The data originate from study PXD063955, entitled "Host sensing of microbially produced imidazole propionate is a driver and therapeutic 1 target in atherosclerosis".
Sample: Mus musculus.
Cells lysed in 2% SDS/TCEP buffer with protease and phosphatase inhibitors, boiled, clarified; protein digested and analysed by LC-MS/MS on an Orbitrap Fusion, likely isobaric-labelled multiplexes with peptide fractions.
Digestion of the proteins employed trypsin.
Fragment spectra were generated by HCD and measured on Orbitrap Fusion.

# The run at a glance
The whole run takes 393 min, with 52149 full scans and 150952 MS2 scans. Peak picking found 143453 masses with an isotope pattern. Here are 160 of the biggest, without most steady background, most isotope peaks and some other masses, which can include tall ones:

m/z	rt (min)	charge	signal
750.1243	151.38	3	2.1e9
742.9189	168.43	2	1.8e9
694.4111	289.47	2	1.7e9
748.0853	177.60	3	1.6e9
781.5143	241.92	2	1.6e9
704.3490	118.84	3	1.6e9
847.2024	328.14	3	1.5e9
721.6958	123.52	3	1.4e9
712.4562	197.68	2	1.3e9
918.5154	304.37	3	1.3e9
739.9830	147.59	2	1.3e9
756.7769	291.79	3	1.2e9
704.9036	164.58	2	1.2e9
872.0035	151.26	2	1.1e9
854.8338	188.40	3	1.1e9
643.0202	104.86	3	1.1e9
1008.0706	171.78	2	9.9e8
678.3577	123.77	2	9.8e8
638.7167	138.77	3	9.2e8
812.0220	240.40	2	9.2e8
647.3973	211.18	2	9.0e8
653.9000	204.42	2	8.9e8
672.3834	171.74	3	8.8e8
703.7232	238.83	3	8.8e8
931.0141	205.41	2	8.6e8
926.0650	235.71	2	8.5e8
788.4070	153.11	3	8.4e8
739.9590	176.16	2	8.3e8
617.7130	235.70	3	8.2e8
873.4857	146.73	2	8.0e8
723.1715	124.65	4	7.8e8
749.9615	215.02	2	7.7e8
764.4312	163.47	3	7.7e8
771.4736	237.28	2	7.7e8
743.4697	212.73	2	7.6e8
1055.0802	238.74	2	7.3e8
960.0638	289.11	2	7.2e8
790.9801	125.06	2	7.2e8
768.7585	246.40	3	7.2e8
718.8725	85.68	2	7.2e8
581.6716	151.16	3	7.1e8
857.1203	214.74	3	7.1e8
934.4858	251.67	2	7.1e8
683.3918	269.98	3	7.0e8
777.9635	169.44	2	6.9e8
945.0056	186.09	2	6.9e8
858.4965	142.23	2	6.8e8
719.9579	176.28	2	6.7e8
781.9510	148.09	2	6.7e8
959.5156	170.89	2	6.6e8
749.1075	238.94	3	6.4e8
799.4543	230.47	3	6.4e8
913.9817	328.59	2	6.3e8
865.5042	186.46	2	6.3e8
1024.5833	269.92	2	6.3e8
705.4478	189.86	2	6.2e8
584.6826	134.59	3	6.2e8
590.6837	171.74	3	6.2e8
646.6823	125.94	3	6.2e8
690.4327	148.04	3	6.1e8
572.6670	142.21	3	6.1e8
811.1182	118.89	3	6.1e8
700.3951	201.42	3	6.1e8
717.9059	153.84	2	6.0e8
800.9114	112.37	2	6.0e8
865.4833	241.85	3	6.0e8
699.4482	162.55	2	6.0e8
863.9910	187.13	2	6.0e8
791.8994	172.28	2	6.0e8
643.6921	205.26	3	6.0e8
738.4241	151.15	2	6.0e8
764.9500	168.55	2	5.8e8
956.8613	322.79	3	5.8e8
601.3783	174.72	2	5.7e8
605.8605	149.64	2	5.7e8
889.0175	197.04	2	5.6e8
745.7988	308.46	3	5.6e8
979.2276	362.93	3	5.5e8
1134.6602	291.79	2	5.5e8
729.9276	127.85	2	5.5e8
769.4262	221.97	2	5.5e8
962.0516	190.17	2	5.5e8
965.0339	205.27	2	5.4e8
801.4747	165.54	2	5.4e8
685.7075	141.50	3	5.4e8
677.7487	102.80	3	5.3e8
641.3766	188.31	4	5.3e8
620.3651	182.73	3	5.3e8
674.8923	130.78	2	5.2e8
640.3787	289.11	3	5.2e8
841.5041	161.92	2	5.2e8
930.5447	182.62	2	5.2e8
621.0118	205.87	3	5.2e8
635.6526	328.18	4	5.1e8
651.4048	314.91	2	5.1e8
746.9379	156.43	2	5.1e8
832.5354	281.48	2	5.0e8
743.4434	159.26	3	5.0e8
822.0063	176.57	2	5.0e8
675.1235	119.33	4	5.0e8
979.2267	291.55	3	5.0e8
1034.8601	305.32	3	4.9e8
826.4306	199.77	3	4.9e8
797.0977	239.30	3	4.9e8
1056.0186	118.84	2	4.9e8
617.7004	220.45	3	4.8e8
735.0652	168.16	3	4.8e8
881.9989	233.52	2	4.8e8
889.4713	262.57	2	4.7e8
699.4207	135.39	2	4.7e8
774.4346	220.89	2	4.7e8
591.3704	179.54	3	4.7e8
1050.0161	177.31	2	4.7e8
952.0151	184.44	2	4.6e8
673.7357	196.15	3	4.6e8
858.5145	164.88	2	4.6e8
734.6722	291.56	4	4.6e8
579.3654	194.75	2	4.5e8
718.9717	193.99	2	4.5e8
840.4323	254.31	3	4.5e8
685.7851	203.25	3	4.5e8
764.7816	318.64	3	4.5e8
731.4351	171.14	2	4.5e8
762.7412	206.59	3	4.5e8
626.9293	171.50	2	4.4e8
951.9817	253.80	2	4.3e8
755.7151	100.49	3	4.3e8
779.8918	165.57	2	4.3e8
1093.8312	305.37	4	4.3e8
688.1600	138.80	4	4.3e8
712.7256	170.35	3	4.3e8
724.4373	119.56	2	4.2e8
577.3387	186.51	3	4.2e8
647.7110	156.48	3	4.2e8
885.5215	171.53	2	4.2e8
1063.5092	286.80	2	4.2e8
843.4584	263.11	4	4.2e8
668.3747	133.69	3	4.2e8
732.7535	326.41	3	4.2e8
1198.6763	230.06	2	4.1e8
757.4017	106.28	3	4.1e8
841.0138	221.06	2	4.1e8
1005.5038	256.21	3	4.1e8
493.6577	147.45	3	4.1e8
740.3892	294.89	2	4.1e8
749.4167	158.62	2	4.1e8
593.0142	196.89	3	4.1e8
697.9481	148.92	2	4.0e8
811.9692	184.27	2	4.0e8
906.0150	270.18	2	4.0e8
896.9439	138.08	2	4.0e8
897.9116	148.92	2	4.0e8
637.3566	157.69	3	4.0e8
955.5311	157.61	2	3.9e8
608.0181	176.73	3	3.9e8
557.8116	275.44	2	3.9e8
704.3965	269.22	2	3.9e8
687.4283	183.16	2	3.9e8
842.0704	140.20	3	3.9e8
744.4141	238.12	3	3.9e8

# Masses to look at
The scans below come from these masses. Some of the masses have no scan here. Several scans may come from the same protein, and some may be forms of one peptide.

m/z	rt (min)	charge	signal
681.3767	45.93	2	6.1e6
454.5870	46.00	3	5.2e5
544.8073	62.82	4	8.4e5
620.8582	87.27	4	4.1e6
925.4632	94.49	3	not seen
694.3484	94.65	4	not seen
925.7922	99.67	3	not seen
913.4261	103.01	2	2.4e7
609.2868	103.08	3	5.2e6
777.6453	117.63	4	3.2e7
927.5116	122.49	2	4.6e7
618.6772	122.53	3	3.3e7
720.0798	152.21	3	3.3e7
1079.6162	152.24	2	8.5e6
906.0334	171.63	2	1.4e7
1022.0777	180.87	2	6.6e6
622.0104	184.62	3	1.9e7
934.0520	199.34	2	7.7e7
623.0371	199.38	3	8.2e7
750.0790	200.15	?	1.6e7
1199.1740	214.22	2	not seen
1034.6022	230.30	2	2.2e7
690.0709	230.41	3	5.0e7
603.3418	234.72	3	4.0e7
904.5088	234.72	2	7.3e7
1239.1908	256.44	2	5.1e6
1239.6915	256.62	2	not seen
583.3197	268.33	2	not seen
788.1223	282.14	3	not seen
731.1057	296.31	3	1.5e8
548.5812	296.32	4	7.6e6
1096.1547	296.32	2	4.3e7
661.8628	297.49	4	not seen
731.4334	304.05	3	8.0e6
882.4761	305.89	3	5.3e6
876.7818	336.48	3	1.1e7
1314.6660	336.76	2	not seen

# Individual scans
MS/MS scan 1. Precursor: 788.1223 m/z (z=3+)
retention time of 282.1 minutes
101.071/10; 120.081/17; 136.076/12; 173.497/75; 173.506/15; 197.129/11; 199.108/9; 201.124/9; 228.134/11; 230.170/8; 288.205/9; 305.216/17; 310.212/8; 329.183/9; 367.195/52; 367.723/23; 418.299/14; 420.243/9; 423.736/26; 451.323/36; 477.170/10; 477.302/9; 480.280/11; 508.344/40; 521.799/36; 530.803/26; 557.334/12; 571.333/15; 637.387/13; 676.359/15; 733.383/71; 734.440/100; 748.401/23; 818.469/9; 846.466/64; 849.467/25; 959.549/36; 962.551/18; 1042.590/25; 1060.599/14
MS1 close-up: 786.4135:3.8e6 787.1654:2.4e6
Top hit: (+304.21)-DAGQGLLTVQILDPEGK(+304.21) [99%]
Source protein: Filamin-C (Flnc, Q8VHX6)
Peak assignments: y1 +K(+304.21) (451.323), y2 +G (508.344), y3 +E (637.387), y4 +P (734.440), y4^2 (367.723), y5 +D (849.467), y6 +L (962.551), b1 +(+304.21)-D (420.243), b4 +AGQ (676.359), b5 +G (733.383), b6 +L (846.466), b7 +L (959.549), b8 +T (1060.599), b8-H2O (1042.590), a6 (818.469), internal TV (201.124), internal VQ (228.134), internal TVQ (329.183), imm(Q) (101.071), tag ion (305.216)

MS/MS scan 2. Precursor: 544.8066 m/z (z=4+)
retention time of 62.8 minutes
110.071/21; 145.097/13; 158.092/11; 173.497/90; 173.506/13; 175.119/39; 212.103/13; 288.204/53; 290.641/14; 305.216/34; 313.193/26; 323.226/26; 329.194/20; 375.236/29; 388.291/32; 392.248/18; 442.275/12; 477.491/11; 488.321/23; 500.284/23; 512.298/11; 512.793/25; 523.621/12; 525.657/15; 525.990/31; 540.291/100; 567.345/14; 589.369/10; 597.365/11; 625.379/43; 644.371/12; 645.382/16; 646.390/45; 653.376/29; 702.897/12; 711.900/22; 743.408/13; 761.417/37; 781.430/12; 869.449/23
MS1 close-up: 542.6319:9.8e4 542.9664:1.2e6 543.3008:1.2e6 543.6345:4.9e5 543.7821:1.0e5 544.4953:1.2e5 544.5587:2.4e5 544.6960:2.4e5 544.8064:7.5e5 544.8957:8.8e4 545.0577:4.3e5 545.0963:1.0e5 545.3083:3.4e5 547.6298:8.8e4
Top hit: TARPNITDNK(+304.21)DGTITVR [99%]
Source protein: Filamin-C (Flnc, Q8VHX6)
Peak assignments: y1 +R (175.119), y3 +TV (375.236), y4 +I (488.321), y5 +T (589.369), y6 +G (646.390), y7 +D (761.417), y8^2 +K(+304.21) (597.365), y10^2 +DN (711.900), b3 +TAR (329.194), b5 +PN (540.291), b6 +I (653.376), b8 +TD (869.449), y1-NH3 (158.092), y7-H2O (743.408), y9-H2O^2 (645.382), y10-H2O^2 (702.897), a2 (145.097), a5 (512.298), a6 (625.379), internal PN (212.103), tag ion (305.216)

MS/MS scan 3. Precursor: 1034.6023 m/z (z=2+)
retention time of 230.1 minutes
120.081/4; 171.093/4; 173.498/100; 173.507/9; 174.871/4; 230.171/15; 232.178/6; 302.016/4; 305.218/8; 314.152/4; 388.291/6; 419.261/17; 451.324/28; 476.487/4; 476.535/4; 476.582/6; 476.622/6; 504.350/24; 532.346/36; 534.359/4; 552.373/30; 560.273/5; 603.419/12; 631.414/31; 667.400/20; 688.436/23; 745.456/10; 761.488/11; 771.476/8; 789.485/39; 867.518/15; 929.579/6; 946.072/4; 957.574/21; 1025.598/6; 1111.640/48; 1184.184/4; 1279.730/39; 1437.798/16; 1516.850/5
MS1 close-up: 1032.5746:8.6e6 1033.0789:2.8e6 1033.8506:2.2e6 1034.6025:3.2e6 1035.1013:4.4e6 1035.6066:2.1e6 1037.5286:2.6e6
Top hit: (+304.21)-GGLVGTPAPFSIDTK(+304.21) [99%]
Source protein: Filamin-C (Flnc, Q8VHX6)
Peak assignments: y1 +K(+304.21) (451.324), y2 +T (552.373), y3 +D (667.400), y5 +SI (867.518), y7 +PF (1111.640), y9 +PA (1279.730), y11 +GT (1437.798), b2 +(+304.21)-GG (419.261), b3 +L (532.346), b4 +V (631.414), b5 +G (688.436), b6 +T (789.485), b8 +PA (957.574), b13 (1516.850), y2-H2O (534.359), b6-H2O (771.476), a3 (504.350), a4 (603.419), a6 (761.488), a8 (929.579), prec-H2O^2 (1025.598), internal PFSID (560.273), imm(F) (120.081), tag ion (305.218)

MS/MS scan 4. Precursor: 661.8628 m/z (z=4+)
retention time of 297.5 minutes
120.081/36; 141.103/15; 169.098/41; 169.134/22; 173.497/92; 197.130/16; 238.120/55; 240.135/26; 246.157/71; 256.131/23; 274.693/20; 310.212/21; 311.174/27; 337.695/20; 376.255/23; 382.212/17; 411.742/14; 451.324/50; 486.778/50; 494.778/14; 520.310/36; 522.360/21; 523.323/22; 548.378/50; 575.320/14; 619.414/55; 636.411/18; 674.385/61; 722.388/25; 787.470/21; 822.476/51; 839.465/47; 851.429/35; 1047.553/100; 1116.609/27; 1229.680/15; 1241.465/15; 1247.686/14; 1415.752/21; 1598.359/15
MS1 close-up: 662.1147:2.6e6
Top hit: (+304.21)-ASGPGLNASGIPASLPVEFTIDAR [99%]
Source protein: Filamin-C (Flnc, Q8VHX6)
Peak assignments: y2 +AR (246.157), y5 +TID (575.320), y6 +F (722.388), y7 +E (851.429), y9 +PV (1047.553), y11 +SL (1247.686), y13 +PA (1415.752), b1 +(+304.21)-A (376.255), b3 +SG (520.310), b5 +PG (674.385), b6 +L (787.470), b10 (1116.609), b11 +I (1229.680), internal PAS-H2O (238.120), internal PAS (256.131), internal PGLN (382.212), imm(F) (120.081)

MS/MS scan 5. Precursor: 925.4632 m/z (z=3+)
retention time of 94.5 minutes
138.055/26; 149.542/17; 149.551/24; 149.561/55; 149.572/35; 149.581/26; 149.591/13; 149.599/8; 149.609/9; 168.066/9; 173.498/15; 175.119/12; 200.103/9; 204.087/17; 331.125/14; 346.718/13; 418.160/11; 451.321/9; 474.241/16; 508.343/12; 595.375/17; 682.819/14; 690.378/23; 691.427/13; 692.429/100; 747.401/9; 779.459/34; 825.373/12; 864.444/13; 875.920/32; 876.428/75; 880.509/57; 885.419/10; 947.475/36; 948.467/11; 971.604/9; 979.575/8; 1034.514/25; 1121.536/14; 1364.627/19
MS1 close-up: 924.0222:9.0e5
Top hit: (+304.21)-QQEGEASSQDMTAQVTSPSGK(+304.21) [99%]
Source protein: Filamin-C (Flnc, Q8VHX6)
Peak assignments: y1 +K(+304.21) (451.321), y2 +G (508.343), y3 +S (595.375), y4 +P (692.429), y4^2 (346.718), y5 +S (779.459), y6 +T (880.509), y7 +V (979.575), b3 +(+304.21)-QQE (690.378), b4 +G (747.401), b6 +EA (947.475), b7 +S (1034.514), b8 +S (1121.536), b10 +QD (1364.627), internal AQ (200.103), internal SQD (331.125), internal SSQD (418.160)

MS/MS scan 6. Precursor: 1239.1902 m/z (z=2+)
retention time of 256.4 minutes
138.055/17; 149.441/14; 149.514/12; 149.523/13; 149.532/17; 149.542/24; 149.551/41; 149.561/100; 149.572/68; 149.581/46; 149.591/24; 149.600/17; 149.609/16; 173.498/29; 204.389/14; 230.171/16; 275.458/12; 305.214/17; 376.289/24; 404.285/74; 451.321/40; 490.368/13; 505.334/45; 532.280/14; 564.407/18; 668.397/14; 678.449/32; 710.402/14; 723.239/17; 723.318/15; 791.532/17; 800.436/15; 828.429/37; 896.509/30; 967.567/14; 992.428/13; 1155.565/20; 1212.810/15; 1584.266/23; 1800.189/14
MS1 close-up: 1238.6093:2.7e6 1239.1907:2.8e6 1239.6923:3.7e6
Top hit: (+304.21)-VTYC(+57.02)PTEPGTYIINIK(+304.21) [99%]
Source protein: Filamin-C (Flnc, Q8VHX6)
Peak assignments: y1 +K(+304.21) (451.321), y2 +I (564.407), y3 +N (678.449), y4 +I (791.532), b1 +(+304.21)-V (404.285), b2 +T (505.334), b3 +Y (668.397), b4 +C(+57.02) (828.429), b7 +PTE (1155.565), a1 (376.289), a4 (800.436), internal PGTYI (532.280), tag ion (305.214)

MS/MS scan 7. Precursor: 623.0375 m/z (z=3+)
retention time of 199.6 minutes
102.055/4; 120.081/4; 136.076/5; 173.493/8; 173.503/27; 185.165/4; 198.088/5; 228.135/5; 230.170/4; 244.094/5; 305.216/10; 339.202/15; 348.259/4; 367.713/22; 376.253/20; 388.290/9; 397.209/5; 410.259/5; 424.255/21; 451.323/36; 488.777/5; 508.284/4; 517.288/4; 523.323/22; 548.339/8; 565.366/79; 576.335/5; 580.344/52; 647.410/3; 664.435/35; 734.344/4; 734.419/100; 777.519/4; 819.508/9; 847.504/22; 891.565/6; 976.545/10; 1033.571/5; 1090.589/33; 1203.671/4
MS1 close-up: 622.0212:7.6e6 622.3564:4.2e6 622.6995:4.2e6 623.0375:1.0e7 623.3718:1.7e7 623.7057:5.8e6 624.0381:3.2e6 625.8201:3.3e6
Top hit: (+304.21)-AFGPGLEGGLVNK(+304.21) [99%]
Source protein: Filamin-C (Flnc, Q8VHX6)
Peak assignments: y1 +K(+304.21) (451.323), y2 +N (565.366), y3 +V (664.435), y4 +L (777.519), y6 +GG (891.565), b1 +(+304.21)-A (376.253), b2 +F (523.323), b3 +G (580.344), b5 +PG (734.419), b6 +L (847.504), b7 +E (976.545), b8 +G (1033.571), b9 +G (1090.589), b10 +L (1203.671), y2-NH3 (548.339), y3-NH3 (647.410), a1 (348.259), a6 (819.508), internal GGL (228.135), internal EGG (244.094), internal PGLE (397.209), imm(E) (102.055), imm(F) (120.081), tag ion (305.216)

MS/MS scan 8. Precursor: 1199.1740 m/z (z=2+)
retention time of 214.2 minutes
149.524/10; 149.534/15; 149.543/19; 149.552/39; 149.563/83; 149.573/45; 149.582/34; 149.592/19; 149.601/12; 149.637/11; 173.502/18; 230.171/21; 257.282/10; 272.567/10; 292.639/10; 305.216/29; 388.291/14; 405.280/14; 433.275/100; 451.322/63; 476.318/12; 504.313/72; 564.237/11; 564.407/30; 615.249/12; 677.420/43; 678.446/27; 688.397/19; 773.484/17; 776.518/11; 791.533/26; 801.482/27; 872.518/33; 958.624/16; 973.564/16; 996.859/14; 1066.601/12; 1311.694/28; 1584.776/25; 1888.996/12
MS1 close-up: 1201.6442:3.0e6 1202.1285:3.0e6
Top hit: (+304.21)-QAPSIATIGSTC(+57.02)DLNLK(+304.21) [99%]
Source protein: Filamin-C (Flnc, Q8VHX6)
Peak assignments: y1 +K(+304.21) (451.322), y2 +L (564.407), y3 +N (678.446), y4 +L (791.533), y6 +C(+57.02)D (1066.601), y9 +GST (1311.694), b1 +(+304.21)-Q (433.275), b2 +A (504.313), b4 +PS (688.397), b5 +I (801.482), b6 +A (872.518), b7 +T (973.564), a1 (405.280), a2 (476.318), a5 (773.484), tag ion (305.216)

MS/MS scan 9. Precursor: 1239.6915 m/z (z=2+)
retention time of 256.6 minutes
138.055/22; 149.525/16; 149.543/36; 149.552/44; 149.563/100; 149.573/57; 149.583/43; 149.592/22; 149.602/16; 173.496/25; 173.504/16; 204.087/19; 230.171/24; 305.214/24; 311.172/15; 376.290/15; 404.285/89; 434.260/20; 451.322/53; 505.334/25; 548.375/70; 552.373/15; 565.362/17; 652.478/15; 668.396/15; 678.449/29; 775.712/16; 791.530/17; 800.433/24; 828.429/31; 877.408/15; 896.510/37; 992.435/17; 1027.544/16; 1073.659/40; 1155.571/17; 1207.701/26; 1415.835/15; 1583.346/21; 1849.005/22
Top hit: (+304.21)-VTYC(+57.02)PTEPGTYIINIK(+304.21) selected as M+1 [99%]
Source protein: Filamin-C (Flnc, Q8VHX6)
Peak assignments: y1 +K(+304.21) (451.322), y3 +NI (678.449), y4 +I (791.530), b1 +(+304.21)-V (404.285), b2 +T (505.334), b3 +Y (668.396), b4 +C(+57.02) (828.429), b7 +PTE (1155.571), a1 (376.290), a4 (800.433), tag ion (305.214)

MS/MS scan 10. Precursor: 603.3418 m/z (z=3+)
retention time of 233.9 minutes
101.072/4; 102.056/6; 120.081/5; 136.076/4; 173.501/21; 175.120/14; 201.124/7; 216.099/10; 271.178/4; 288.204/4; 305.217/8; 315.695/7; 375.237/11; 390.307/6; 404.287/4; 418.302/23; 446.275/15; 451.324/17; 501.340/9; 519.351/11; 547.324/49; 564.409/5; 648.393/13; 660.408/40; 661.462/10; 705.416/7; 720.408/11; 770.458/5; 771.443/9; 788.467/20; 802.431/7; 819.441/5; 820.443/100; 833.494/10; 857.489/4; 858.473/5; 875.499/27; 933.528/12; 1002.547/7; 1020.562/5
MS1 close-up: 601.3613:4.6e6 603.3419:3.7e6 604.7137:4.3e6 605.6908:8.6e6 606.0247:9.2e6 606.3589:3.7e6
Top hit: (+304.21)-ITEGDLSQLTASIR [99%]
Source protein: Filamin-C (Flnc, Q8VHX6)
Peak assignments: y1 +R (175.120), y2 +I (288.204), y3 +S (375.237), y4 +A (446.275), y5 +T (547.324), y6 +L (660.408), y7 +Q (788.467), y8 +S (875.499), b1 +(+304.21)-I (418.302), b2 +T (519.351), b3 +E (648.393), b4 +G (705.416), b5 +D (820.443), b6 +L (933.528), b7 +S (1020.562), y2-NH3 (271.178), y7-H2O (770.458), y7-NH3 (771.443), y8-H2O (857.489), y8-NH3 (858.473), b2-H2O (501.340), b5-H2O (802.431), b7-H2O (1002.547), a1 (390.307), internal LS (201.124), internal SQ (216.099), imm(Q) (101.072), imm(E) (102.056), tag ion (305.217)

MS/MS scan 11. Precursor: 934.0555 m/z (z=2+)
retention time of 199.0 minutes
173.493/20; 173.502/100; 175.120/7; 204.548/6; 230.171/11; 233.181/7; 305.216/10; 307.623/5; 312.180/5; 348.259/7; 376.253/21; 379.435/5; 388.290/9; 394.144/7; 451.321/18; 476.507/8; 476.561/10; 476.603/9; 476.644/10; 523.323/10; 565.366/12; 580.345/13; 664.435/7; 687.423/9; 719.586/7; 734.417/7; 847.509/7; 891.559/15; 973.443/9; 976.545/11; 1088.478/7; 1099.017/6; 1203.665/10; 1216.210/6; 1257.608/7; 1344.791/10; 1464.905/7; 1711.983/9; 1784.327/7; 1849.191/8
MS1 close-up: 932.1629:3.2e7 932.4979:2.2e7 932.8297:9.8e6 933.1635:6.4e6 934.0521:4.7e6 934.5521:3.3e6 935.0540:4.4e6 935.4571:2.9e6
Same neutral mass as scan 7, at another charge. Recurring here: that scan's b5, b6, b7, b10, y1, y2, y3 and y6.
Top hit: (+304.21)-AFGPGLEGGLVNK(+304.21) [99%]
Source protein: Filamin-C (Flnc, Q8VHX6)
Peak assignments: y1 +K(+304.21) (451.321), y2 +N (565.366), y3 +V (664.435), y6 +GGL (891.559), y11 (1344.791), b1 +(+304.21)-A (376.253), b2 +F (523.323), b3 +G (580.345), b5 +PG (734.417), b6 +L (847.509), b7 +E (976.545), b10 +GGL (1203.665), a1 (348.259), tag ion (305.216)

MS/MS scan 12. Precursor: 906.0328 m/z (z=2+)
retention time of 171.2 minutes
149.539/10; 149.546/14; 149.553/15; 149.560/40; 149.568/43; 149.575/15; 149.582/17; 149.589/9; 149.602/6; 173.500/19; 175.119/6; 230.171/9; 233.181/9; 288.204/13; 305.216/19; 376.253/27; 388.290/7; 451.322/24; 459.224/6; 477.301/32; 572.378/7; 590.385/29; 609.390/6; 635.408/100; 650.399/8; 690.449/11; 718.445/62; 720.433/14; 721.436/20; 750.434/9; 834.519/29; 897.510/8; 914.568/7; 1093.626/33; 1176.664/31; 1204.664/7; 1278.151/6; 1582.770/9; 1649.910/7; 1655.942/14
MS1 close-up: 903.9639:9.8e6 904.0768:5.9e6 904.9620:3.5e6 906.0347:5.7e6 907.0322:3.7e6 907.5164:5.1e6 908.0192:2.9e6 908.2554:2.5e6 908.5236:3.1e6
Top hit: (+304.21)-ATIQPVFDPSK(+304.21) [99%]
Source protein: Filamin-C (Flnc, Q8VHX6)
Peak assignments: y1 +K(+304.21) (451.322), y3 +PS (635.408), y4 +D (750.434), y5 +F (897.510), y7 +PV (1093.626), b1 +(+304.21)-A (376.253), b2 +T (477.301), b3 +I (590.385), b4 +Q (718.445), b6 +PV (914.568), b8 +FD (1176.664), y8-NH3 (1204.664), b3-H2O (572.378), a4 (690.449), internal PVFD (459.224), tag ion (305.216)

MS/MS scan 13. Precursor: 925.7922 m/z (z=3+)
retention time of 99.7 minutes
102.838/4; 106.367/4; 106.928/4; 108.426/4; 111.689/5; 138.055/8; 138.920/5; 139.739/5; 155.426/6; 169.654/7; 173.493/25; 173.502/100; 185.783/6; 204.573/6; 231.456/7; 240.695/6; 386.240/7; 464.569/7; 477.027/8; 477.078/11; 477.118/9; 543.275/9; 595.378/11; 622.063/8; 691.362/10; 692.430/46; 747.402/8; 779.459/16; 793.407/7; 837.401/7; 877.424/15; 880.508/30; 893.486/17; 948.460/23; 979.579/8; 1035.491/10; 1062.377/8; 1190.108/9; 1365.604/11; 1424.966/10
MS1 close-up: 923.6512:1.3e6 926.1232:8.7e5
Relative to scan 5, this peptide measures about 0.99 Da heavier. Shared peaks include scan 5's y3, y4, y5, y6 and y7. Moved by the same mass: that scan's b3 to 691.362, b6 to 948.460, b7 to 1035.491, b10 to 1365.604.
Top hit: (+304.21)-Q(+0.98)QEGEASSQDMTAQVTSPSGK(+304.21) [65%] or (+304.21)-QQ(+0.98)EGEASSQDMTAQVTSPSGK(+304.21) [30%]
The fragments leave the site open.
Source protein: Filamin-C (Flnc, Q8VHX6)
Peak assignments (best match): y3 +SGK(+304.21) (595.378), y4 +P (692.430), y5 +S (779.459), y6 +T (880.508), y7 +V (979.579), b3 +(+304.21)-Q(+0.98)QE (691.362), b5 +GE (877.424), b6 +A (948.460), b7 +S (1035.491), b10 +SQD (1365.604)

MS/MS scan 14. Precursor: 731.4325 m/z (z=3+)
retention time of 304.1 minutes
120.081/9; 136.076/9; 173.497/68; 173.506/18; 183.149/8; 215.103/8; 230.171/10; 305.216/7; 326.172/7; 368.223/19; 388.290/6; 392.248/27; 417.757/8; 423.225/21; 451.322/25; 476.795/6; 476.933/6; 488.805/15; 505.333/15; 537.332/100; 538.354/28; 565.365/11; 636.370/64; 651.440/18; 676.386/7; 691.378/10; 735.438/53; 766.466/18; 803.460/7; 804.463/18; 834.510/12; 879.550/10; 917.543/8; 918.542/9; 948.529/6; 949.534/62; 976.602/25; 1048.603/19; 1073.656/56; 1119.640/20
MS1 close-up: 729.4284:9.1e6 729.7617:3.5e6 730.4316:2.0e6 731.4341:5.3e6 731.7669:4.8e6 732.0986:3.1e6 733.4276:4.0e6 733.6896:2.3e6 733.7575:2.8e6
Top hit: (+304.21)-SPFVVN(+0.98)VAPPLDLSK(+304.21) [99%]
Source protein: Filamin-C (Flnc, Q8VHX6)
Peak assignments: y1 +K(+304.21) (451.322), y2 +S (538.354), y3 +L (651.440), y4 +D (766.466), y5 +L (879.550), y6 +P (976.602), y6^2 (488.805), y7 +P (1073.656), y7^2 (537.332), b1 +(+304.21)-S (392.248), b3 +PF (636.370), b4 +V (735.438), b5 +V (834.510), b6 +N(+0.98) (949.534), b7 +V (1048.603), b8 +A (1119.640), internal VN(+0.98) (215.103), internal PLD (326.172), internal PPLD (423.225), imm(F) (120.081), tag ion (305.216)

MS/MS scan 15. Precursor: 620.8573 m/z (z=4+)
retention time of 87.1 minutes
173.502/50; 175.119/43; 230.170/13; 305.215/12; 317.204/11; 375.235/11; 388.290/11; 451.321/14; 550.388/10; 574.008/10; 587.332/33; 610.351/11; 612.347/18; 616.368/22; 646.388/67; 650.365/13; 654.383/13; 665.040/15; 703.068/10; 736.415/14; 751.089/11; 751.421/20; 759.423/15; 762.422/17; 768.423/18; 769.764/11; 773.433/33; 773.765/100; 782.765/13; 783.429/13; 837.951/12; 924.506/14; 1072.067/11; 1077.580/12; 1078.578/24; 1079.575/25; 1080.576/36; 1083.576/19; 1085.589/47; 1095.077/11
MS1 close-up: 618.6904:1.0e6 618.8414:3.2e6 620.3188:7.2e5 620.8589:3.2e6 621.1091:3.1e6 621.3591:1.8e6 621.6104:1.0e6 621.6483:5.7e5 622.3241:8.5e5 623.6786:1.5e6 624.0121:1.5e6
Compared with scan 2, this peptide measures about 304.20 Da heavier. Shared peaks include scan 2's y1, y3 and y6.
Top hit: (+304.21)-TARPNITDNK(+304.21)DGTITVR [99%]
Source protein: Filamin-C (Flnc, Q8VHX6)
Peak assignments: y1 +R (175.119), y3 +TV (375.235), y6 +GTI (646.388), y9^2 +NK(+304.21)D (654.383), y11^2 +TD (762.422), y14^2 +PNI (924.506), b3^2 +(+304.21)-TAR (317.204), b8^2 (587.332), b10^3 +NK(+304.21) (574.008), b11^3 +D (612.347), b13^3 +GT (665.040), b15^3 +IT (736.415), b3-NH3 (616.368), tag ion (305.215)

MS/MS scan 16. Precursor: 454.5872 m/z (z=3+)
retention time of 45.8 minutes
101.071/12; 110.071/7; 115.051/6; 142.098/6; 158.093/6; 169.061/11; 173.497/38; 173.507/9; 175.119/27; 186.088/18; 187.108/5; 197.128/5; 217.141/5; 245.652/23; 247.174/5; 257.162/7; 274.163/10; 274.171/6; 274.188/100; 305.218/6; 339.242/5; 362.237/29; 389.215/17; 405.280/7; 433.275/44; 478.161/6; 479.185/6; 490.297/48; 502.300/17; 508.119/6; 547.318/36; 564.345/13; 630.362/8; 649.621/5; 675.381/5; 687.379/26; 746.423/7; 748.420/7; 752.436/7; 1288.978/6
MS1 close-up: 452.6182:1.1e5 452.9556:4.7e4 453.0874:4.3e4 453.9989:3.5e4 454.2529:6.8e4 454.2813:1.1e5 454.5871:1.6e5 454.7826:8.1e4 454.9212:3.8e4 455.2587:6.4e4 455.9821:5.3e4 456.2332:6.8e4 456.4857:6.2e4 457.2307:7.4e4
Top hit: (+304.21)-GAGGQGQLDVR [99%]
Source protein: Filamin-C (Flnc, Q8VHX6)
Peak assignments: y1 +R (175.119), y2 +V (274.188), y3 +D (389.215), y4 +L (502.300), y5 +Q (630.362), y6 +G (687.379), b1 +(+304.21)-G (362.237), b2 +A (433.275), b3 +G (490.297), b4 +G (547.318), b5 +Q (675.381), y1-NH3 (158.093), y2-NH3 (257.162), a2 (405.280), internal GG (115.051), internal GQ (186.088), imm(Q) (101.071), tag ion (305.218)

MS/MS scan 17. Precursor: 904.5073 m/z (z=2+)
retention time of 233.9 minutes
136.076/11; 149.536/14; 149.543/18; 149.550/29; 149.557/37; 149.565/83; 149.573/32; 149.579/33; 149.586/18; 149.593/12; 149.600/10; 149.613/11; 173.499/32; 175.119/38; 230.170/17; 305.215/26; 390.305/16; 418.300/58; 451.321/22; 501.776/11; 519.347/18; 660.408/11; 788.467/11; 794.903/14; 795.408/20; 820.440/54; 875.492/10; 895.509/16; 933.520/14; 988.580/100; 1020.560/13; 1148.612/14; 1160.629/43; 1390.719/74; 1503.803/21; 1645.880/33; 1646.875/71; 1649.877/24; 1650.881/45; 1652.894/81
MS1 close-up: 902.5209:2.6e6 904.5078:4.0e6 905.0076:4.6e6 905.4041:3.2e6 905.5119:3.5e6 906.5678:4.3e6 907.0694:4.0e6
The same neutral mass as scan 10, in a different charge state and at about the same time. Shared peaks include scan 10's b2, b5, b6, b7, y1, y6, y7 and y8.
Top hit: (+304.21)-ITEGDLSQLTASIR [99%]
Source protein: Filamin-C (Flnc, Q8VHX6)
Peak assignments: y1 +R (175.119), y6 (660.408), y7 +Q (788.467), y8 +S (875.492), y9 +L (988.580), y11 +GD (1160.629), y13 +TE (1390.719), b1 +(+304.21)-I (418.300), b2 +T (519.347), b5 +EGD (820.440), b6 +L (933.520), b7 +S (1020.560), b8 +Q (1148.612), b12-NH3 (1503.803), a1 (390.305), prec-H2O^2 (895.509), tag ion (305.215)

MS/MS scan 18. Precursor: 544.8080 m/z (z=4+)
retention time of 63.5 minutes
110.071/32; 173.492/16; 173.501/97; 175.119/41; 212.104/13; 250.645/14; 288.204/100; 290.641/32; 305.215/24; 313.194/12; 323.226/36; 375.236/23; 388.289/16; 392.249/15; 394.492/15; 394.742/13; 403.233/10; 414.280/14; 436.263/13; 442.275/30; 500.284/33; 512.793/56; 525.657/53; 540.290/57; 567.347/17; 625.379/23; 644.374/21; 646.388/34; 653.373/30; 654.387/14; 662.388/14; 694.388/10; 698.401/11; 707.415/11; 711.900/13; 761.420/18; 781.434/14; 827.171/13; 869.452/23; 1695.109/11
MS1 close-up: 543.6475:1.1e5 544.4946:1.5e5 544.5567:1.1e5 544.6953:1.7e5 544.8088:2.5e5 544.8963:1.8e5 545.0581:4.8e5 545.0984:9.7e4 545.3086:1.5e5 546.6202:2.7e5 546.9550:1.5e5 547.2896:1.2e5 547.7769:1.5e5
The same precursor as scan 2. Recurring here: scan 2's b5, b6, b8, y1, y3, y6, y7 and y10^2.
Top hit: TARPNITDNK(+304.21)DGTITVR [99%]
Source protein: Filamin-C (Flnc, Q8VHX6)
Peak assignments: y1 +R (175.119), y3 +TV (375.236), y6 +GTI (646.388), y7 +D (761.420), y9^2 +NK(+304.21) (654.387), y10^2 +D (711.900), b5 (540.290), b6 +I (653.373), b8 +TD (869.452), a6 (625.379), tag ion (305.215)

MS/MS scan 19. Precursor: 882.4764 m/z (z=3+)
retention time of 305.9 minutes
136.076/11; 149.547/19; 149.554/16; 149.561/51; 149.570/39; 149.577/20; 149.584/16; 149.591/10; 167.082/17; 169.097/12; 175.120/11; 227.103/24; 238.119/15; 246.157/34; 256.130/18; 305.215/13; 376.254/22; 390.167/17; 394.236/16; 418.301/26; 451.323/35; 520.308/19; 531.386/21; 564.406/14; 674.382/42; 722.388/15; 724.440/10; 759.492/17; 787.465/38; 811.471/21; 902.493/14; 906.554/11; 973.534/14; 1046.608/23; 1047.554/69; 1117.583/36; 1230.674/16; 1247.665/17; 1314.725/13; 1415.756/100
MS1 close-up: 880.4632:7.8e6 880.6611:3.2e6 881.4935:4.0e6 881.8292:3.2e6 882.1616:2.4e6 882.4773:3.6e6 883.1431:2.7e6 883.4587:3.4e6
Against scan 4, this peptide measures about 0.99 Da heavier. The peaks in common include that scan's b3, b5, b6, y2, y6, y9, y11 and y13. Shifted by that mass: scan 4's b10 to 1117.583, b11 to 1230.674.
Top hit: (+304.21)-ASGPGLN(+0.98)ASGIPASLPVEFTIDAR [99%]
Source protein: Filamin-C (Flnc, Q8VHX6)
Peak assignments: y1 +R (175.120), y2 +A (246.157), y6 (722.388), y9 +PVE (1047.554), y11 +SL (1247.665), y13 +PA (1415.756), b1 +(+304.21)-A (376.254), b3 +SG (520.308), b5 +PG (674.382), b6 +L (787.465), b7 +N(+0.98) (902.493), b8 +A (973.534), b10 +SG (1117.583), b11 +I (1230.674), internal PA (169.097), internal PAS-H2O (238.119), internal PAS (256.130), tag ion (305.215)

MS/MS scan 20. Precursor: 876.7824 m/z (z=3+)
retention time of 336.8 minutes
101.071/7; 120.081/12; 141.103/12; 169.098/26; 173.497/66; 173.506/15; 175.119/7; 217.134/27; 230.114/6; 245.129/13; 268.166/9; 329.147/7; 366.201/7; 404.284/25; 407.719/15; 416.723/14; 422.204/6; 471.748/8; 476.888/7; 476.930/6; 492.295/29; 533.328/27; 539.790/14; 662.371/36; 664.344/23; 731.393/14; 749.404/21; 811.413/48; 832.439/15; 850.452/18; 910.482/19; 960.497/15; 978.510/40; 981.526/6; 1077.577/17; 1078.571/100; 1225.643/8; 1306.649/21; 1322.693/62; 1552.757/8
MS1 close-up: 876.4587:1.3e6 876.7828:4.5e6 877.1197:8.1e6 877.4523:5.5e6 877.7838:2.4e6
Top hit: (+304.21)-VEESTQVGGDPFPAVFGDFLGR [99%]
Source protein: Filamin-C (Flnc, Q8VHX6)
Peak assignments: y1 +R (175.119), y4 +FLG (492.295), y6 +GD (664.344), y7 +F (811.413), y8 +V (910.482), y9 +A (981.526), y10 +P (1078.571), y10^2 (539.790), y11 +F (1225.643), y12 +P (1322.693), b1 +(+304.21)-V (404.284), b2 +E (533.328), b3 +E (662.371), b4 +S (749.404), b5 +T (850.452), b6 +Q (978.510), b7 +V (1077.577), b10 +GGD (1306.649), b4-H2O (731.393), b5-H2O (832.439), b6-H2O (960.497), internal PA-CO (141.103), internal PA (169.098), internal PF-CO (217.134), internal TQ (230.114), internal PF (245.129), internal PAV (268.166), internal VGGD (329.147), imm(Q) (101.071), imm(F) (120.081)

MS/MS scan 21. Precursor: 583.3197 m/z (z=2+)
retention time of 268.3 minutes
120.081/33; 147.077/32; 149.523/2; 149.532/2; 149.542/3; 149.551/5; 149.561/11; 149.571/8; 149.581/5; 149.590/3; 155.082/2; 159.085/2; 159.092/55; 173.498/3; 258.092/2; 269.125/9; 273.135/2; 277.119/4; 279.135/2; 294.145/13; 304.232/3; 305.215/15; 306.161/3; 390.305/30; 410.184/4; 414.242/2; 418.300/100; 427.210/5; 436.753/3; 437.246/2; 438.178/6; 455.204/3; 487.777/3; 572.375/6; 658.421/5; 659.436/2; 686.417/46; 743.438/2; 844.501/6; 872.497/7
Top hit: (+304.21)-IPGNWFQ [95%]
Source protein: Filamin-C (Flnc, Q8VHX6)
Peak assignments: y1 +Q (147.077), y2 +F (294.145), b1 +(+304.21)-I (418.300), b3 +PG (572.375), b4 +N (686.417), b5 +W (872.497), y2-NH3 (277.119), a1 (390.305), a4 (658.421), a5 (844.501), internal PG (155.082), internal PGN (269.125), internal PGNW (455.204), imm(F) (120.081), imm(W) (159.092), tag ion (305.215)

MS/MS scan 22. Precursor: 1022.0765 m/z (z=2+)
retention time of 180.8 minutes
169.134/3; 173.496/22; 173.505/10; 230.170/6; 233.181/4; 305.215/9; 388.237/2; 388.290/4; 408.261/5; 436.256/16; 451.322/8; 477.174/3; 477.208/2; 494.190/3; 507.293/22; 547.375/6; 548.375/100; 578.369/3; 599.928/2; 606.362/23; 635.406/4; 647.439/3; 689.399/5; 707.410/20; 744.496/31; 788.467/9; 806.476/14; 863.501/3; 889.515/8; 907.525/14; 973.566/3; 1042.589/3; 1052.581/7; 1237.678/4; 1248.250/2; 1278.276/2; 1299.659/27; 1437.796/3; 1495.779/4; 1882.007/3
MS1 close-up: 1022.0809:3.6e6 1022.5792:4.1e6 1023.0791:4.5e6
Top hit: (+304.21)-MAVTVTYGGDPVPK(+304.21) [99%]
Source protein: Filamin-C (Flnc, Q8VHX6)
Peak assignments: y1 +K(+304.21) (451.322), y2 +P (548.375), y3 +V (647.439), y4 +P (744.496), y7 +GGD (973.566), y9 +TY (1237.678), y11 +TV (1437.796), b1 +(+304.21)-M (436.256), b2 +A (507.293), b3 +V (606.362), b4 +T (707.410), b5 +V (806.476), b6 +T (907.525), b10 (1299.659), b12 +PV (1495.779), b4-H2O (689.399), b5-H2O (788.467), b6-H2O (889.515), b7-H2O (1052.581), a1 (408.261), a3 (578.369), tag ion (305.215)

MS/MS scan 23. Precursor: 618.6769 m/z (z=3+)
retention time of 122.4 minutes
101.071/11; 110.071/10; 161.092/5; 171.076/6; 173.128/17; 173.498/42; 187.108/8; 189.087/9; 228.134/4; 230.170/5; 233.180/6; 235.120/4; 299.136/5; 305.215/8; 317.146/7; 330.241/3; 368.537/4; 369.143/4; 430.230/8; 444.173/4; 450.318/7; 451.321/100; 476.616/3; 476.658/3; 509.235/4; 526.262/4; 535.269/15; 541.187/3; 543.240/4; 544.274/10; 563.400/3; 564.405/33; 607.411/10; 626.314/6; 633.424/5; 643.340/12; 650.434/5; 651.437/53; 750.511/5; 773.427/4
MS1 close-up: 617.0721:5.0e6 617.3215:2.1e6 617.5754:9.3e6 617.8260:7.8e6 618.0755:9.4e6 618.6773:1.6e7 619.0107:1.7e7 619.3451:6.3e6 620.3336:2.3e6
Top hit: TSQLNVGTSTDVSLK(+304.21) [99%]
Source protein: Filamin-C (Flnc, Q8VHX6)
Peak assignments: y1 +K(+304.21) (451.321), y2 +L (564.405), y3 +S (651.437), y4 +V (750.511), b2 +TS (189.087), b3 +Q (317.146), b4 +L (430.230), b5 +N (544.274), b6 +V (643.340), y3-H2O (633.424), b2-H2O (171.076), b3-H2O (299.136), b5-H2O (526.262), b6-NH3 (626.314), a2 (161.092), internal VS (187.108), internal LN (228.134), imm(Q) (101.071), tag ion (305.215)

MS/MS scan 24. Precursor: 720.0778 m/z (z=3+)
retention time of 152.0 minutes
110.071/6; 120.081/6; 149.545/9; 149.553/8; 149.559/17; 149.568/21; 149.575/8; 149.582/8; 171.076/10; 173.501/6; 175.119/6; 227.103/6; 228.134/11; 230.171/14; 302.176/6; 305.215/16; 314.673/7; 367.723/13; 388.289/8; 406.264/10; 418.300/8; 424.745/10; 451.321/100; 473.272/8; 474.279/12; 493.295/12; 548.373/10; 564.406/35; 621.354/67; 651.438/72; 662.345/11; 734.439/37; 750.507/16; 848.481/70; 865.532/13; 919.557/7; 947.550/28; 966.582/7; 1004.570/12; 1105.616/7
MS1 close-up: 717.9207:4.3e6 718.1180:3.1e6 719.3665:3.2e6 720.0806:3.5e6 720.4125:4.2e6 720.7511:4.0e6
Against scan 23, the neutral mass is about 304.20 Da heavier. Recurring here: scan 23's y1, y2, y3 and y4. Shifted by that mass: scan 23's b2 to 493.295, b3 to 621.354, b4 to 734.439, b5 to 848.481, b6 to 947.550.
Top hit: (+304.21)-TSQLNVGTSTDVSLK(+304.21) [99%]
Source protein: Filamin-C (Flnc, Q8VHX6)
Peak assignments: y1 +K(+304.21) (451.321), y2 +L (564.406), y3 +S (651.438), y4 +V (750.507), y5 +D (865.532), y6 +T (966.582), b1 +(+304.21)-T (406.264), b2 +S (493.295), b3 +Q (621.354), b4 +L (734.439), b5 +N (848.481), b6 +V (947.550), b7 +G (1004.570), b8 +T (1105.616), a6 (919.557), internal LN (228.134), tag ion (305.215)

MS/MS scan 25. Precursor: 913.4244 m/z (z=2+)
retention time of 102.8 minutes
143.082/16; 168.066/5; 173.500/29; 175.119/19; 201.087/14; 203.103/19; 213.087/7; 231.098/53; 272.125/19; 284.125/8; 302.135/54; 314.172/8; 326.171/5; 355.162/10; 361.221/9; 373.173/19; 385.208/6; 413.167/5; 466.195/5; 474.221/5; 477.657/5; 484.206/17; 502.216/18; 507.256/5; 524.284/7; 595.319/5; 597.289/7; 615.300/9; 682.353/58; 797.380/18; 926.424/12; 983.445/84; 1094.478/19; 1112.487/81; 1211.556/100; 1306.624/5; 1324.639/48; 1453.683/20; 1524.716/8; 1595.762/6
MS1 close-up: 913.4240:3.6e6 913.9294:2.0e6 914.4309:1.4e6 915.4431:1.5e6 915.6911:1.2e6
Top hit: TEAAEIVEGEDSAYSVR [99%]
Source protein: Filamin-C (Flnc, Q8VHX6)
Peak assignments: y1 +R (175.119), y3 +SV (361.221), y4 +Y (524.284), y5 +A (595.319), y6 +S (682.353), y7 +D (797.380), y8 +E (926.424), y9 +G (983.445), y10 +E (1112.487), y11 +V (1211.556), y12 +I (1324.639), y13 +E (1453.683), y14 +A (1524.716), y15 +A (1595.762), b2 +TE (231.098), b3 +A (302.135), b4 +A (373.173), b5 +E (502.216), b6 +I (615.300), y4-NH3 (507.256), y10-H2O (1094.478), y12-H2O (1306.624), b2-H2O (213.087), b3-H2O (284.125), b4-H2O (355.162), b5-H2O (484.206), b6-H2O (597.289), a2 (203.103), a5 (474.221), internal AA (143.082), internal EA (201.087), internal EAA (272.125), internal AEI (314.172), internal AAEI (385.208)

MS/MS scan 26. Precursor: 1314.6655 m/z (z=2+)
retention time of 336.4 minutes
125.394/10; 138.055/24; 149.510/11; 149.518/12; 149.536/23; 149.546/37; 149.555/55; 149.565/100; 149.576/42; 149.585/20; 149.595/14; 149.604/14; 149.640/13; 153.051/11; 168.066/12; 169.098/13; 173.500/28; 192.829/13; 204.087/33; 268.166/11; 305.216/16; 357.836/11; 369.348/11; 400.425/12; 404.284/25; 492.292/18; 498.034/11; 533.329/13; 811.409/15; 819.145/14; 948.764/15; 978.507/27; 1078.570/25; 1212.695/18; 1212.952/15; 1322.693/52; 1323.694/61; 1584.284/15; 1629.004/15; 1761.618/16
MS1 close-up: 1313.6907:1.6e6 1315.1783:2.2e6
The same neutral mass as scan 20, at another charge and at about the same time. Recurring here: scan 20's b1, b2, b6, y4, y7, y10 and y12.
Top hit: (+304.21)-VEESTQVGGDPFPAVFGDFLGR [90%]
Source protein: Filamin-C (Flnc, Q8VHX6)
Peak assignments: y4 (492.292), y7 +FGD (811.409), y10 +PAV (1078.570), y12 +PF (1322.693), b1 +(+304.21)-V (404.284), b2 +E (533.329), b6 (978.507), tag ion (305.216), y12 13C (1323.694)

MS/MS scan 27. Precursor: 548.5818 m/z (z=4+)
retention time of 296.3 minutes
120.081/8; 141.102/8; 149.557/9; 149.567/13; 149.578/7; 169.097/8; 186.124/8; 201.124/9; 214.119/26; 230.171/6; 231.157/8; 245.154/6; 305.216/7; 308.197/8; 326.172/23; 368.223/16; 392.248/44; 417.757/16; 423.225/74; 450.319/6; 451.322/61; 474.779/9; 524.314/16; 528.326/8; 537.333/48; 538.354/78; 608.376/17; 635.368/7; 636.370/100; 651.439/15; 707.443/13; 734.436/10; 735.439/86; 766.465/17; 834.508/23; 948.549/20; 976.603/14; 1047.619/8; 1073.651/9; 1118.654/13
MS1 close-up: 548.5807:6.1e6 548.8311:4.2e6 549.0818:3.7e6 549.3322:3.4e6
Relative to scan 14, the neutral mass is about 0.98 Da lighter. Shared peaks include scan 14's b5, y1, y2, y3, y4, y6, y7 and y7^2. Shifted by that mass: that scan's b6 to 948.549, b7 to 1047.619, b8 to 1118.654.
Top hit: (+304.21)-SPFVVNVAPPLDLSK(+304.21) [99%]
Source protein: Filamin-C (Flnc, Q8VHX6)
Peak assignments: y1 +K(+304.21) (451.322), y2 +S (538.354), y3 +L (651.439), y4 +D (766.465), y6 +PL (976.603), y7 +P (1073.651), y7^2 (537.333), b1 +(+304.21)-S (392.248), b3 +PF (636.370), b4 +V (735.439), b5 +V (834.508), b6 +N (948.549), b7 +V (1047.619), b8 +A (1118.654), y7-H2O^2 (528.326), a3 (608.376), a4 (707.443), internal AP-CO (141.102), internal AP (169.097), internal VN-CO (186.124), internal LS (201.124), internal VN (214.119), internal PPL (308.197), internal PLD (326.172), internal PPLD (423.225), imm(F) (120.081), tag ion (305.216)

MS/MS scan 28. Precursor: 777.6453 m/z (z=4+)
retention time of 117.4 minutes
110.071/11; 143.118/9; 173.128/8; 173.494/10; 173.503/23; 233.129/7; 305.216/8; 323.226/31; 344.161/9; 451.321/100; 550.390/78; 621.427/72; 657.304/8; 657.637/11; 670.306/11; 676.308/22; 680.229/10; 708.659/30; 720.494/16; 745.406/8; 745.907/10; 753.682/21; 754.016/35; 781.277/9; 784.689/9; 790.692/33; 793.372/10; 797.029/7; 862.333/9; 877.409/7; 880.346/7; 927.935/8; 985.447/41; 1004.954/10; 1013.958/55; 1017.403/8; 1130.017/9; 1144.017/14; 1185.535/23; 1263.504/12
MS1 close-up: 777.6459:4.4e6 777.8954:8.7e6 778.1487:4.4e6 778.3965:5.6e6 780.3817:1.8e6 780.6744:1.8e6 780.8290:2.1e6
Top hit: (+304.21)-DN(-17.03)GDGTHTVHYTPATDGPYTVAVK(+304.21) [30%] or anything else [70%]
Source protein: Filamin-C (Flnc, Q8VHX6), if the peptide is right
Peak assignments: y1 +K(+304.21) (451.321), y2 +V (550.390), y3 +A (621.427), y4 +V (720.494), b12^2 (793.372), b14^2 +PA (877.409), b15^2 +T (927.935), b16^2 +D (985.447), b16^3 (657.304), b17^2 +G (1013.958), b17^3 (676.308), b18^3 +P (708.659), b19^2 +Y (1144.017), b17-H2O^2 (1004.954), b20-H2O^2 (1185.535), imm(H) (110.071), tag ion (305.216), b16^3 13C (657.637)

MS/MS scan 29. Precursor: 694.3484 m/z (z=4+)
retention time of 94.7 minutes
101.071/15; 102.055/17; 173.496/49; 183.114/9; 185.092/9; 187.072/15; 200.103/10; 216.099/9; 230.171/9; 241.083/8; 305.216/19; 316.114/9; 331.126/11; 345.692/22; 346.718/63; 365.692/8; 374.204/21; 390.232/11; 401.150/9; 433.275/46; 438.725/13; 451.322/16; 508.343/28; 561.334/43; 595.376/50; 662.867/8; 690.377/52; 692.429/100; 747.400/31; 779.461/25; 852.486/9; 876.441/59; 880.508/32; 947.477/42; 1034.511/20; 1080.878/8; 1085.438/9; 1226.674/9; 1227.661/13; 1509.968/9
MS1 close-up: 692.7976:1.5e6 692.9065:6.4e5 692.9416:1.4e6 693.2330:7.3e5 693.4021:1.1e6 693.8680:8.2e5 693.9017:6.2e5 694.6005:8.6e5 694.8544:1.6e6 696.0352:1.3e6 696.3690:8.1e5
The same neutral mass as scan 5, in a different charge state and at about the same time. Recurring here: scan 5's b7, y1, y2, y3, y4, y4^2, y5 and y6.
Top hit: (+304.21)-QQEGEASSQDMTAQVTSPSGK(+304.21) [99%]
Source protein: Filamin-C (Flnc, Q8VHX6)
Peak assignments: y1 +K(+304.21) (451.322), y2 +G (508.343), y3 +S (595.376), y4 +P (692.429), y4^2 (346.718), y5 +S (779.461), y5^2 (390.232), y6 +T (880.508), b1 +(+304.21)-Q (433.275), b2 +Q (561.334), b3 +E (690.377), b4 +G (747.400), b5 +E (876.441), b6 +A (947.477), b7 +S (1034.511), internal SP (185.092), internal EG (187.072), internal AQ (200.103), internal SQ (216.099), internal EGE (316.114), internal SQD (331.126), imm(Q) (101.071), imm(E) (102.055), tag ion (305.216)

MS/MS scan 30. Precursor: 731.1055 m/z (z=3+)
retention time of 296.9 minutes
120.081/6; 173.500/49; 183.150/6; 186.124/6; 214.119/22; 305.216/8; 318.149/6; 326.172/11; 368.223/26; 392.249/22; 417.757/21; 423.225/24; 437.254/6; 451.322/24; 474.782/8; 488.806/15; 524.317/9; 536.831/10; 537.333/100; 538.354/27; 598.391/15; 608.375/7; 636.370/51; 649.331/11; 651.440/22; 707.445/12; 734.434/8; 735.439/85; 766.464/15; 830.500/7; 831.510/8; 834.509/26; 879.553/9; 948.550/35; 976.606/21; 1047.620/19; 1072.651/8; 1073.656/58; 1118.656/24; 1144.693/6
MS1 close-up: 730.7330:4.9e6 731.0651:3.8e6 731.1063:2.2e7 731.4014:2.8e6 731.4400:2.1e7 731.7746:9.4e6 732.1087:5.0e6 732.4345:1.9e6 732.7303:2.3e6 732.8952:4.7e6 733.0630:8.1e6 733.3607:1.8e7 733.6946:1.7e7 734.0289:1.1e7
Same neutral mass as scan 27, in a different charge state. The peaks in common include that scan's b8, y1, y2, y3, y4, y6, y7 and y7^2.
Top hit: (+304.21)-SPFVVNVAPPLDLSK(+304.21) [99%]
Source protein: Filamin-C (Flnc, Q8VHX6)
Peak assignments: y1 +K(+304.21) (451.322), y2 +S (538.354), y3 +L (651.440), y4 +D (766.464), y5 +L (879.553), y6 +P (976.606), y6^2 (488.806), y7 +P (1073.656), y7^2 (537.333), y8 +A (1144.693), b1 +(+304.21)-S (392.249), b3 +PF (636.370), b4 +V (735.439), b5 +V (834.509), b6 +N (948.550), b7 +V (1047.620), b8 +A (1118.656), a3 (608.375), a4 (707.445), internal VN-CO (186.124), internal VN (214.119), internal PLD (326.172), internal PPLD (423.225), imm(F) (120.081), tag ion (305.216)

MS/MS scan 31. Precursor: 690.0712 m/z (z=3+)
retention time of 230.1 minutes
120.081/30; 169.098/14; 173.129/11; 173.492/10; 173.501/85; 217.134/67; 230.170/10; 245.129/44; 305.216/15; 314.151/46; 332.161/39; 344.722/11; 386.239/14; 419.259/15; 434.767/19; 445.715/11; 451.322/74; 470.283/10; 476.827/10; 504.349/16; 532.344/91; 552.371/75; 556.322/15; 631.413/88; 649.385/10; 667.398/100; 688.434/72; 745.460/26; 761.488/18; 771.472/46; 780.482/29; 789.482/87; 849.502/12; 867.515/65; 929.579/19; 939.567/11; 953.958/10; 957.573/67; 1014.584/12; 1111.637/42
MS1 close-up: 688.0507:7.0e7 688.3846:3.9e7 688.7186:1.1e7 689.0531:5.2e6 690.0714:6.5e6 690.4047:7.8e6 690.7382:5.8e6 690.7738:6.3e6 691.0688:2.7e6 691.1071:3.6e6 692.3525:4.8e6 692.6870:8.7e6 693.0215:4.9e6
The same neutral mass as scan 3, in a different charge state and at about the same time. Recurring here: scan 3's b5, b6, b8, y1, y2, y3, y5 and y7.
Top hit: (+304.21)-GGLVGTPAPFSIDTK(+304.21) [99%]
Source protein: Filamin-C (Flnc, Q8VHX6)
Peak assignments: y1 +K(+304.21) (451.322), y2 +T (552.371), y3 +D (667.398), y4 +I (780.482), y5 +S (867.515), y6 +F (1014.584), y7 +P (1111.637), y7^2 (556.322), b2 +(+304.21)-GG (419.259), b3 +L (532.344), b4 +V (631.413), b5 +G (688.434), b6 +T (789.482), b8 +PA (957.573), y3-H2O (649.385), y5-H2O (849.502), b6-H2O (771.472), b8-H2O (939.567), a3 (504.349), a6 (761.488), a8 (929.579), internal PA (169.098), internal PF-CO (217.134), internal PF (245.129), internal PFS-H2O (314.151), internal PFS (332.161), imm(F) (120.081), tag ion (305.216)

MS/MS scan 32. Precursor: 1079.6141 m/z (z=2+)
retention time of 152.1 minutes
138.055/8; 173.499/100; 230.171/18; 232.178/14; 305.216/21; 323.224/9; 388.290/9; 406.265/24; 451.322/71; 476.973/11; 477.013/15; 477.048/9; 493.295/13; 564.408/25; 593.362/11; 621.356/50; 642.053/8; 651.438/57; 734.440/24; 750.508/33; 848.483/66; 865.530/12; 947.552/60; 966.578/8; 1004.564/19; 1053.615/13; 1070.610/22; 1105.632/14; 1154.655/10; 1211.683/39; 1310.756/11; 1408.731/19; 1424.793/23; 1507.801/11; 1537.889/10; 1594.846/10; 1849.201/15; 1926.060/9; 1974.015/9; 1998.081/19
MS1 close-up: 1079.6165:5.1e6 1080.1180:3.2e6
The same neutral mass as scan 24, at another charge and at about the same time. Shared peaks include that scan's b7, b8, y1, y2, y3, y4, y5 and y6.
Top hit: (+304.21)-TSQLNVGTSTDVSLK(+304.21) [99%]
Source protein: Filamin-C (Flnc, Q8VHX6)
Peak assignments: y1 +K(+304.21) (451.322), y2 +L (564.408), y3 +S (651.438), y4 +V (750.508), y5 +D (865.530), y6 +T (966.578), y7 +S (1053.615), y8 +T (1154.655), y9 +G (1211.683), y10 +V (1310.756), y11 +N (1424.793), y12 +L (1537.889), b1 +(+304.21)-T (406.265), b2 +S (493.295), b3 +Q (621.356), b4 +L (734.440), b5 +N (848.483), b6 +V (947.552), b7 +G (1004.564), b8 +T (1105.632), b11 +STD (1408.731), b12 +V (1507.801), b13 +S (1594.846), a3 (593.362), prec-H2O^2 (1070.610), tag ion (305.216)

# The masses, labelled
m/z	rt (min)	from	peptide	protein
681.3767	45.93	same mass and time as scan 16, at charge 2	(+304.21)-GAGGQGQLDVR	Flnc
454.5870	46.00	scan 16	(+304.21)-GAGGQGQLDVR	Flnc
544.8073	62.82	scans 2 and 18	TARPNITDNK(+304.21)DGTITVR	Flnc
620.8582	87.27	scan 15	(+304.21)-TARPNITDNK(+304.21)DGTITVR	Flnc
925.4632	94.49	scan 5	(+304.21)-QQEGEASSQDMTAQVTSPSGK(+304.21)	Flnc
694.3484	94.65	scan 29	(+304.21)-QQEGEASSQDMTAQVTSPSGK(+304.21)	Flnc
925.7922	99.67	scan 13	(+304.21)-Q(+0.98)QEGEASSQDMTAQVTSPSGK(+304.21) (site uncertain)	Flnc
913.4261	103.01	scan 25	TEAAEIVEGEDSAYSVR	Flnc
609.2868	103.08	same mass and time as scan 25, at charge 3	TEAAEIVEGEDSAYSVR	Flnc
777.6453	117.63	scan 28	(+304.21)-DN(-17.03)GDGTHTVHYTPATDGPYTVAVK(+304.21) (only a guess)	Flnc, if the peptide is right
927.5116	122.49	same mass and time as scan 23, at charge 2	TSQLNVGTSTDVSLK(+304.21)	Flnc
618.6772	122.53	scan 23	TSQLNVGTSTDVSLK(+304.21)	Flnc
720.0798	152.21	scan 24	(+304.21)-TSQLNVGTSTDVSLK(+304.21)	Flnc
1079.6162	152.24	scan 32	(+304.21)-TSQLNVGTSTDVSLK(+304.21)	Flnc
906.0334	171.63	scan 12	(+304.21)-ATIQPVFDPSK(+304.21)	Flnc
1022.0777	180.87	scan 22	(+304.21)-MAVTVTYGGDPVPK(+304.21)	Flnc
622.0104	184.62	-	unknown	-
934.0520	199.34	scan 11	(+304.21)-AFGPGLEGGLVNK(+304.21)	Flnc
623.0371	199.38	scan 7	(+304.21)-AFGPGLEGGLVNK(+304.21)	Flnc
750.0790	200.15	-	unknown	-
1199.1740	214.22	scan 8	(+304.21)-QAPSIATIGSTC(+57.02)DLNLK(+304.21)	Flnc
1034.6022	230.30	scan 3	(+304.21)-GGLVGTPAPFSIDTK(+304.21)	Flnc
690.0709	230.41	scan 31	(+304.21)-GGLVGTPAPFSIDTK(+304.21)	Flnc
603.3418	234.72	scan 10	(+304.21)-ITEGDLSQLTASIR	Flnc
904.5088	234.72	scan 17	(+304.21)-ITEGDLSQLTASIR	Flnc
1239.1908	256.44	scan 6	(+304.21)-VTYC(+57.02)PTEPGTYIINIK(+304.21)	Flnc
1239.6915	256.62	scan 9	(+304.21)-VTYC(+57.02)PTEPGTYIINIK(+304.21) selected as M+1	Flnc
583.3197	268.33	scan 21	(+304.21)-IPGNWFQ	Flnc
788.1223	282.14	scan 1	(+304.21)-DAGQGLLTVQILDPEGK(+304.21)	Flnc
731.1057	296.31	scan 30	(+304.21)-SPFVVNVAPPLDLSK(+304.21)	Flnc
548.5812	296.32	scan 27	(+304.21)-SPFVVNVAPPLDLSK(+304.21)	Flnc
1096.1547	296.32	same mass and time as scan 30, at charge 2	(+304.21)-SPFVVNVAPPLDLSK(+304.21)	Flnc
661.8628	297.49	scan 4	(+304.21)-ASGPGLNASGIPASLPVEFTIDAR	Flnc
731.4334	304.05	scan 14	(+304.21)-SPFVVN(+0.98)VAPPLDLSK(+304.21)	Flnc
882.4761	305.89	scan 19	(+304.21)-ASGPGLN(+0.98)ASGIPASLPVEFTIDAR	Flnc
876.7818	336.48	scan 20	(+304.21)-VEESTQVGGDPFPAVFGDFLGR	Flnc
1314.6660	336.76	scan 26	(+304.21)-VEESTQVGGDPFPAVFGDFLGR	Flnc

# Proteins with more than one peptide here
- Scans 1, 2, 3, 4, 5, 6, 7, 8, 9, 10, 11, 12, 13, 14, 15, 16, 17, 18, 19, 20, 21, 22, 23, 24, 25, 26, 27, 29, 30, 31 and 32: 17 peptides of Filamin-C (Flnc, Q8VHX6). These scans cover residues 941-969, 993-1003, 1075-1089, 1148-1158, 1356-1368, 1545-1585, 1810-1826, 1955-1983, 2099-2114, 2144-2167, 2208-2229 and 2241-2278 of its 2726 residues. Scan 28 may belong here too.